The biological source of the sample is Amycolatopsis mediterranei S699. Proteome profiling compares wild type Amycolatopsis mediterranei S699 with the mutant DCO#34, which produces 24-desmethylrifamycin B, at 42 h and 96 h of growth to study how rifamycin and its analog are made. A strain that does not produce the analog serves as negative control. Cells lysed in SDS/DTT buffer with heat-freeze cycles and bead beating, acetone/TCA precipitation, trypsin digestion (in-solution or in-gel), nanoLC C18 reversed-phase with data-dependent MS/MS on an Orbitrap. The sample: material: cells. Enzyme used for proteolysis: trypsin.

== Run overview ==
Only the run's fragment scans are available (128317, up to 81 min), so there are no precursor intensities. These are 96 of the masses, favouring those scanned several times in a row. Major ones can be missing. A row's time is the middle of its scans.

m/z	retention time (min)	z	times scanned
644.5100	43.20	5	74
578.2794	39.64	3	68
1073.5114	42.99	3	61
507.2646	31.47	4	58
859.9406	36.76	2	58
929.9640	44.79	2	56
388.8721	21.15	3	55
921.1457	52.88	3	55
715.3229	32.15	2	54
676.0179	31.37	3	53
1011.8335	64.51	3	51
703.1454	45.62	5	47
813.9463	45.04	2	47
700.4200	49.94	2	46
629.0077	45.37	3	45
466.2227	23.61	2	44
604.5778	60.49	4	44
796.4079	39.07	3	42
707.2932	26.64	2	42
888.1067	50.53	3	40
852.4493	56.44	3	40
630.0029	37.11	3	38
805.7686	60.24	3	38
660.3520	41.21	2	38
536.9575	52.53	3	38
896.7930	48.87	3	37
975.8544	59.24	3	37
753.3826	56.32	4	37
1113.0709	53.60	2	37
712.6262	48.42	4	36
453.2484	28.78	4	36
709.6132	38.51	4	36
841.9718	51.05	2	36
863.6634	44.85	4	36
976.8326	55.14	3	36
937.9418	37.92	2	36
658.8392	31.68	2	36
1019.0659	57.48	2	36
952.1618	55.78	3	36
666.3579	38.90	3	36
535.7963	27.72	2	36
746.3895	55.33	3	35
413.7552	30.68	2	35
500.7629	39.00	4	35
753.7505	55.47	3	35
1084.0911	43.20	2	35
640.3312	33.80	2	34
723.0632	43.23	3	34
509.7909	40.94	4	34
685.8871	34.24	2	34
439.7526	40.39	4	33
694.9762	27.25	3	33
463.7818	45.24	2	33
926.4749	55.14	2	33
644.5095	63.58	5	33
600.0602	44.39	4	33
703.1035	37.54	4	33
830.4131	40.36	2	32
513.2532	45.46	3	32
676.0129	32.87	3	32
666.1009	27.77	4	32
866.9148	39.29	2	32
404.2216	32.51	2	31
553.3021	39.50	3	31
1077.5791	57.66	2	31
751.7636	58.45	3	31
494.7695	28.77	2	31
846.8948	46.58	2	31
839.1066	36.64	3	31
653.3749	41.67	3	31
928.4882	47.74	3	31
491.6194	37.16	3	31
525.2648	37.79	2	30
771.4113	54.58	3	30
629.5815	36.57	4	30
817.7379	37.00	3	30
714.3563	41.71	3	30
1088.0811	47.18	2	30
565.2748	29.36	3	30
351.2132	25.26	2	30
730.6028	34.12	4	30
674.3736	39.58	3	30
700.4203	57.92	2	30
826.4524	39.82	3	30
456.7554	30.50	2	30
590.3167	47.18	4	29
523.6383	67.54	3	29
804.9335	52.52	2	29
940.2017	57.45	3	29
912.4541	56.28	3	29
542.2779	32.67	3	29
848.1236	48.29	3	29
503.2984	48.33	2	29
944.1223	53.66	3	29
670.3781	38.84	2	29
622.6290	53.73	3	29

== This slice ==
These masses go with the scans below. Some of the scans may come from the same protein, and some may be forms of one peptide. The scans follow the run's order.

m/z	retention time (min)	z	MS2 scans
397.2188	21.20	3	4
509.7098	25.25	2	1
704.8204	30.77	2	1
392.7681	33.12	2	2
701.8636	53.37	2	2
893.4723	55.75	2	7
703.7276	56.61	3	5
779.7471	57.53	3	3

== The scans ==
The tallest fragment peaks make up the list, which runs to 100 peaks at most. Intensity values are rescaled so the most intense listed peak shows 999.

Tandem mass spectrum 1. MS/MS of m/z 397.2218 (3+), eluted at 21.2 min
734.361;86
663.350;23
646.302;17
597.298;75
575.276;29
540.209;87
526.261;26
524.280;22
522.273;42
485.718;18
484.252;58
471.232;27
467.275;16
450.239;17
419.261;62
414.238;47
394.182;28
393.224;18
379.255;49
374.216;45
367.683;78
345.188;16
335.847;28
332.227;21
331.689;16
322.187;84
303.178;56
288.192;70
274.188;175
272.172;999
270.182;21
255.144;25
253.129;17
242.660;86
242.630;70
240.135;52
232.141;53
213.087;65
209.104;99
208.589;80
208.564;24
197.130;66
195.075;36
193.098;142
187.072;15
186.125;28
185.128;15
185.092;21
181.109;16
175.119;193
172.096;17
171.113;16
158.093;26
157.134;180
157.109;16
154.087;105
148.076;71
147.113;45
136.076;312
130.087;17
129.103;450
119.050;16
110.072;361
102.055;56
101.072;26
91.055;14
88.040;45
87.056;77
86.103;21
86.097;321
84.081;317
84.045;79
Assignments: [(84.045, "immonium Q-NH3"), (84.081, "immonium K-NH3"), (86.097, "immonium L/I"), (88.040, "immonium D"), (101.072, "immonium Q"), (110.072, "immonium H"), (157.109, "y1-H2O+"), (157.134, "a2+"), (158.093, "y1-NH3+"), (175.119, "y1+"), (185.128, "b2+"), (242.630, "y4++"), (255.144, "y2-NH3+"), (272.172, "y2+"), (322.187, "b3+"), (335.847, "y9+++"), (345.188, "b7-NH3++"), (393.224, "b4+"), (394.182, "HAGQ internal"), (450.239, "b5+"), (484.252, "y4+")]
Peptide: AIHAGQKPDPR - high, 90%

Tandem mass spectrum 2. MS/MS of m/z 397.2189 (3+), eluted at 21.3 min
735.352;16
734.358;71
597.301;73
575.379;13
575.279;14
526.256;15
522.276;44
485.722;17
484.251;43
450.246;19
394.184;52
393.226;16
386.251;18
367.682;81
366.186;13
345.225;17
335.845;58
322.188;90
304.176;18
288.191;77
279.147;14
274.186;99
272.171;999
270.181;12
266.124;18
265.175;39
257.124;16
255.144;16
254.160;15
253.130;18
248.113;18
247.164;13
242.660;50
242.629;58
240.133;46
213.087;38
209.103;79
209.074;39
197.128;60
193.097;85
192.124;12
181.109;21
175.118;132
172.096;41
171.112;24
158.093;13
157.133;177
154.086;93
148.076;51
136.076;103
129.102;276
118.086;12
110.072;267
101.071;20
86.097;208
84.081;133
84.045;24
Same precursor as scan 1 and at about the same time. Recurring here: scan 1's b3+, b4+, b5+, y1+, y2+, y4+, y4++ and y9+++.
Assignments: [(84.045, "immonium Q-NH3"), (84.081, "immonium K-NH3"), (86.097, "immonium L/I"), (101.071, "immonium Q"), (110.072, "immonium H"), (157.133, "a2+"), (158.093, "y1-NH3+"), (175.118, "y1+"), (181.109, "HA-CO internal"), (209.103, "HA internal"), (213.087, "PD internal"), (242.629, "y4++"), (254.160, "y2-H2O+"), (255.144, "y2-NH3+"), (257.124, "AGQ internal"), (266.124, "HAG internal"), (272.171, "y2+"), (304.176, "b3-H2O+"), (322.188, "b3+"), (335.845, "y9+++"), (393.226, "b4+"), (394.184, "HAGQ internal"), (450.246, "b5+"), (484.251, "y4+")]
Peptide: AIHAGQKPDPR - very high, 99%

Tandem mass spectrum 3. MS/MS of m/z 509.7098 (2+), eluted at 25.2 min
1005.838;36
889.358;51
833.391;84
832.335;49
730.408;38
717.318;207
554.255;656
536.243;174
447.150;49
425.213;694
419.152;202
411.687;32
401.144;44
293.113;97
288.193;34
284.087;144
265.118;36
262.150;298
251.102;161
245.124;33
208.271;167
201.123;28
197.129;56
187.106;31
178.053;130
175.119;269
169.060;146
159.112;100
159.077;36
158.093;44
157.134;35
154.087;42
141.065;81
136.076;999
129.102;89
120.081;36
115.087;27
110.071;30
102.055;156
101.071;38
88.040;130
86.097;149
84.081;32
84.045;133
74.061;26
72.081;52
Assignments: [(84.045, "immonium E-H2O"), (88.040, "immonium D"), (102.055, "a1+"), (136.076, "immonium Y"), (158.093, "y1-NH3+"), (159.077, "a2+"), (169.060, "b2-H2O+"), (175.119, "y1+"), (245.124, "y2-NH3+"), (251.102, "YS internal"), (262.150, "y2+"), (265.118, "YE-CO internal"), (284.087, "b3-H2O+"), (293.113, "YE internal"), (425.213, "y3+"), (447.150, "b4-H2O+"), (536.243, "y4-H2O+"), (554.255, "y4+"), (717.318, "y5+"), (889.358, "y7+")]
Peptide: EGDYEYSR - very high, 99%

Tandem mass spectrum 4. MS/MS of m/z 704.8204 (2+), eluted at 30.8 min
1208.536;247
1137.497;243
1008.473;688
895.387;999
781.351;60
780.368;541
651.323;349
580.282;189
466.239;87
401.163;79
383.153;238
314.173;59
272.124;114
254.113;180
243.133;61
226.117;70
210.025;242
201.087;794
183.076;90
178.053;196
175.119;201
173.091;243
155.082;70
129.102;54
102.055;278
Assignments: [(102.055, "a1+"), (173.091, "a2+"), (175.119, "y1+"), (183.076, "b2-H2O+"), (201.087, "b2+"), (243.133, "EL internal"), (254.113, "b3-H2O+"), (272.124, "b3+"), (314.173, "AEL internal"), (383.153, "b4-H2O+"), (401.163, "b4+"), (466.239, "y3+"), (580.282, "y4+"), (651.323, "y5+"), (780.368, "y6+"), (895.387, "y7+"), (1008.473, "y8+"), (1137.497, "y9+"), (1208.536, "y10+")]
Peptide: EAAELDEANYQR - very high, 99%

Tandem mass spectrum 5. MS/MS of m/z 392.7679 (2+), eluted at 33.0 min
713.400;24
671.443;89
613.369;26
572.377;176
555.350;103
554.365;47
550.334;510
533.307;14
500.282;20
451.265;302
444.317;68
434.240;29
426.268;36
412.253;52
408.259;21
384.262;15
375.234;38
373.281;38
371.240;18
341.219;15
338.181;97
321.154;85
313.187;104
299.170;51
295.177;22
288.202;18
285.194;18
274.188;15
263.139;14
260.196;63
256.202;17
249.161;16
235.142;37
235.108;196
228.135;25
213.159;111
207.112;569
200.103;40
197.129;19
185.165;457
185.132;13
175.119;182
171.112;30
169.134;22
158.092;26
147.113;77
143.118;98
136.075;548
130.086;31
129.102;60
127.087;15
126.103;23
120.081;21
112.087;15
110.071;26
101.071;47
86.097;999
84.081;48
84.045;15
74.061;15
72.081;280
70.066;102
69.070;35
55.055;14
Assignments: [(72.081, "immonium V"), (84.045, "immonium Q-NH3"), (84.081, "immonium K-NH3"), (86.097, "immonium L/I"), (101.071, "immonium Q"), (129.102, "y1-H2O+"), (130.086, "y1-NH3+"), (147.113, "y1+"), (185.165, "a2+"), (200.103, "QA internal"), (213.159, "b2+"), (228.135, "VQ internal"), (260.196, "y2+"), (299.170, "VQA internal"), (313.187, "QAL internal"), (341.219, "b3+"), (373.281, "y3+"), (384.262, "a4+"), (412.253, "b4+"), (426.268, "QALI internal"), (444.317, "y4+"), (555.350, "y5-NH3+"), (572.377, "y5+"), (671.443, "y6+")]
Peptide: IVQALIK - very high, 99%

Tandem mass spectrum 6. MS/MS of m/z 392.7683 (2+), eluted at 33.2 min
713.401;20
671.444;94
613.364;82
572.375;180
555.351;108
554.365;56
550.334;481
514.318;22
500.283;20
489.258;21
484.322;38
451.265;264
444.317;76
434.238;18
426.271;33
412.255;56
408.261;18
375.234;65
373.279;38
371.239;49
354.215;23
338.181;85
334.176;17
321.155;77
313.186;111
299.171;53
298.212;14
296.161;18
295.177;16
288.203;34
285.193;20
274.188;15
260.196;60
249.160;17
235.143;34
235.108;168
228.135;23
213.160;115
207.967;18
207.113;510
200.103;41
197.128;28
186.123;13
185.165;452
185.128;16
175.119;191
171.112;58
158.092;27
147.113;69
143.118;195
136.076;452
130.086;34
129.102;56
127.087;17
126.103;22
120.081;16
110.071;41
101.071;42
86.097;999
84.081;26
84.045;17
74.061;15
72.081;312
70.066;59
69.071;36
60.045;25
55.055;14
The same precursor as scan 5 and at about the same time. Shared peaks include that scan's b2+, b4+, y1+, y2+, y3+, y4+, y5+ and y6+.
Assignments: [(72.081, "immonium V"), (84.045, "immonium Q-NH3"), (84.081, "immonium K-NH3"), (86.097, "immonium L/I"), (101.071, "immonium Q"), (129.102, "y1-H2O+"), (130.086, "y1-NH3+"), (147.113, "y1+"), (185.128, "AL internal"), (185.165, "a2+"), (200.103, "QA internal"), (213.160, "b2+"), (228.135, "VQ internal"), (260.196, "y2+"), (298.212, "ALI internal"), (299.171, "VQA internal"), (313.186, "QAL internal"), (373.279, "y3+"), (412.255, "b4+"), (426.271, "QALI internal"), (444.317, "y4+"), (555.351, "y5-NH3+"), (572.375, "y5+"), (671.444, "y6+")]
Peptide: IVQALIK - very high, 99%

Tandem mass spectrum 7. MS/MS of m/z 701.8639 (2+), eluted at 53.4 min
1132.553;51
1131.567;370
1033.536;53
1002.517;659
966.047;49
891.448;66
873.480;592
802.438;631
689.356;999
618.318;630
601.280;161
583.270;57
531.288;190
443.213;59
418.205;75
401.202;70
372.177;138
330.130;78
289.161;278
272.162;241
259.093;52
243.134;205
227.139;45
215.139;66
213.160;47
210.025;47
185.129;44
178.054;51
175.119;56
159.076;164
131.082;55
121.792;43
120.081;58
Assignments: [(131.082, "a2+"), (159.076, "b2+"), (175.119, "y1+"), (185.129, "AL internal"), (215.139, "LE-CO internal"), (243.134, "LE internal"), (259.093, "EE internal"), (272.162, "b3+"), (289.161, "y3+"), (330.130, "EEA internal"), (372.177, "LEE internal"), (401.202, "b4+"), (418.205, "y4+"), (443.213, "ALEE internal"), (531.288, "y5+"), (583.270, "b6-H2O+"), (601.280, "b6+"), (618.318, "y6+"), (689.356, "y7+"), (802.438, "y8+"), (873.480, "y9+"), (1002.517, "y10+"), (1131.567, "y11+")]
Peptide: SALEEALASLEGGR - very high, 99%

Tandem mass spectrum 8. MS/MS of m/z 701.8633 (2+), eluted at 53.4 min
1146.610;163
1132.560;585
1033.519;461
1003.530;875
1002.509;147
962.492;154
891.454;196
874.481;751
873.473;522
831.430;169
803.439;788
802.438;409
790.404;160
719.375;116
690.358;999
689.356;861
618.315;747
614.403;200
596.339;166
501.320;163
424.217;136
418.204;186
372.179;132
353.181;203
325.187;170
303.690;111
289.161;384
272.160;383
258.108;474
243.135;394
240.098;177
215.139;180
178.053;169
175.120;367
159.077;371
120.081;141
The same precursor as scan 7 and at about the same time. Recurring here: scan 7's y1+, y3+, y4+, y6+, y7+, y8+, y9+ and y10+.
Assignments: [(159.077, "b2+"), (175.120, "y1+"), (272.160, "b3+"), (289.161, "y3+"), (372.179, "LEE internal"), (418.204, "y4+"), (618.315, "y6+"), (689.356, "y7+"), (802.438, "y8+"), (873.473, "y9+"), (1002.509, "y10+")]
Peptide: SALEEALASLEGGR - very high, 99%

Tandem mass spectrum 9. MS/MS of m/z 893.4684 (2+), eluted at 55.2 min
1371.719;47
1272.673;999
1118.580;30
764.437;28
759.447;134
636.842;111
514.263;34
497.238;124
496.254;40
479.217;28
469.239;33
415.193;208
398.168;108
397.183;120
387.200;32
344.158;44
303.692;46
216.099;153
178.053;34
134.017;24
Assignments: [(216.099, "b2+"), (344.158, "b4+"), (387.200, "a5+"), (397.183, "b5-H2O+"), (398.168, "b5-NH3+"), (415.193, "b5+"), (496.254, "b6-H2O+"), (497.238, "b6-NH3+"), (514.263, "b6+"), (636.842, "y11++"), (759.447, "y6+"), (1118.580, "y9+"), (1272.673, "y11+"), (1371.719, "y12+")]
Peptide: NTAGAVPGPFDAWLTLR - high, 90%

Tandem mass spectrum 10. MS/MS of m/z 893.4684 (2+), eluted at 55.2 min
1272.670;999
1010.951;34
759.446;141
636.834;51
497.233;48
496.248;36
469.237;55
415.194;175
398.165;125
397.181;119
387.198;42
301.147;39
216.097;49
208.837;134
Same precursor as scan 9 and at about the same time. Recurring here: that scan's b2+, b5+, y6+, y11+ and y11++.
Assignments: [(216.097, "b2+"), (301.147, "TAGA internal"), (387.198, "a5+"), (397.181, "b5-H2O+"), (398.165, "b5-NH3+"), (415.194, "b5+"), (496.248, "b6-H2O+"), (497.233, "b6-NH3+"), (636.834, "y11++"), (759.446, "y6+"), (1272.670, "y11+")]
Peptide: NTAGAVPGPFDAWLTLR - high, 90%

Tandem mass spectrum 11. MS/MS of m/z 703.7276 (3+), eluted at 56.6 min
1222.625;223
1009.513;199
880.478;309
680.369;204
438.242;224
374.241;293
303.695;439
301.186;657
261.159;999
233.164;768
Assignments: [(233.164, "a2+"), (261.159, "b2+"), (301.186, "y3+"), (374.241, "b3+"), (438.242, "y4+"), (680.369, "y6+"), (880.478, "y8+"), (1009.513, "y9+"), (1222.625, "y12+")]
Peptide: LFILAESLGGVESLIEHPGK - high, 90%

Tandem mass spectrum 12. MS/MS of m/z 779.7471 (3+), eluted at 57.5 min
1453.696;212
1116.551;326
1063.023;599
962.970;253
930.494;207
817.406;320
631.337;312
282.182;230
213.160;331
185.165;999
Assignments: [(185.165, "a2+"), (213.160, "b2+"), (282.182, "b3-H2O+"), (631.337, "y5+"), (817.406, "y7+"), (930.494, "y8+"), (962.970, "y17++"), (1063.023, "y19++"), (1116.551, "y10+")]
Peptide: VLSLWGVEHTVADLADLDEVR - high, 90%

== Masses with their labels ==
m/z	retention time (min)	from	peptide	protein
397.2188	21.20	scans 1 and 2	AIHAGQKPDPR	Cystathionine gamma-synthase (A0A9R0UD79)
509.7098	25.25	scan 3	EGDYEYSR	Cystathionine gamma-synthase (A0A9R0UD79)
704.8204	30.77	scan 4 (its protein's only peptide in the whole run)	EAAELDEANYQR	NB-ARC domain-containing protein (A0A9R0UD08) (rests on one peptide)
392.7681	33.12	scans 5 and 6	IVQALIK	Cystathionine gamma-synthase (A0A9R0UD79)
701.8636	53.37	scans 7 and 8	SALEEALASLEGGR	Cystathionine gamma-synthase (A0A9R0UD79)
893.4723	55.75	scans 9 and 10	NTAGAVPGPFDAWLTLR	Cystathionine gamma-synthase (A0A9R0UD79)
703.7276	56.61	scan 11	LFILAESLGGVESLIEHPGK	Cystathionine gamma-synthase (A0A9R0UD79)
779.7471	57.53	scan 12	VLSLWGVEHTVADLADLDEVR	Cystathionine gamma-synthase (A0A9R0UD79)

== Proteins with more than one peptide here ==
- Scans 1, 2, 3, 5, 6, 7, 8, 9, 10, 11 and 12: 7 peptides of Cystathionine gamma-synthase (RAM_41635, A0A9R0UD79). These scans cover residues 14-24, 48-55, 62-75, 118-138, 234-250, 269-275 and 327-346 of its 385 residues.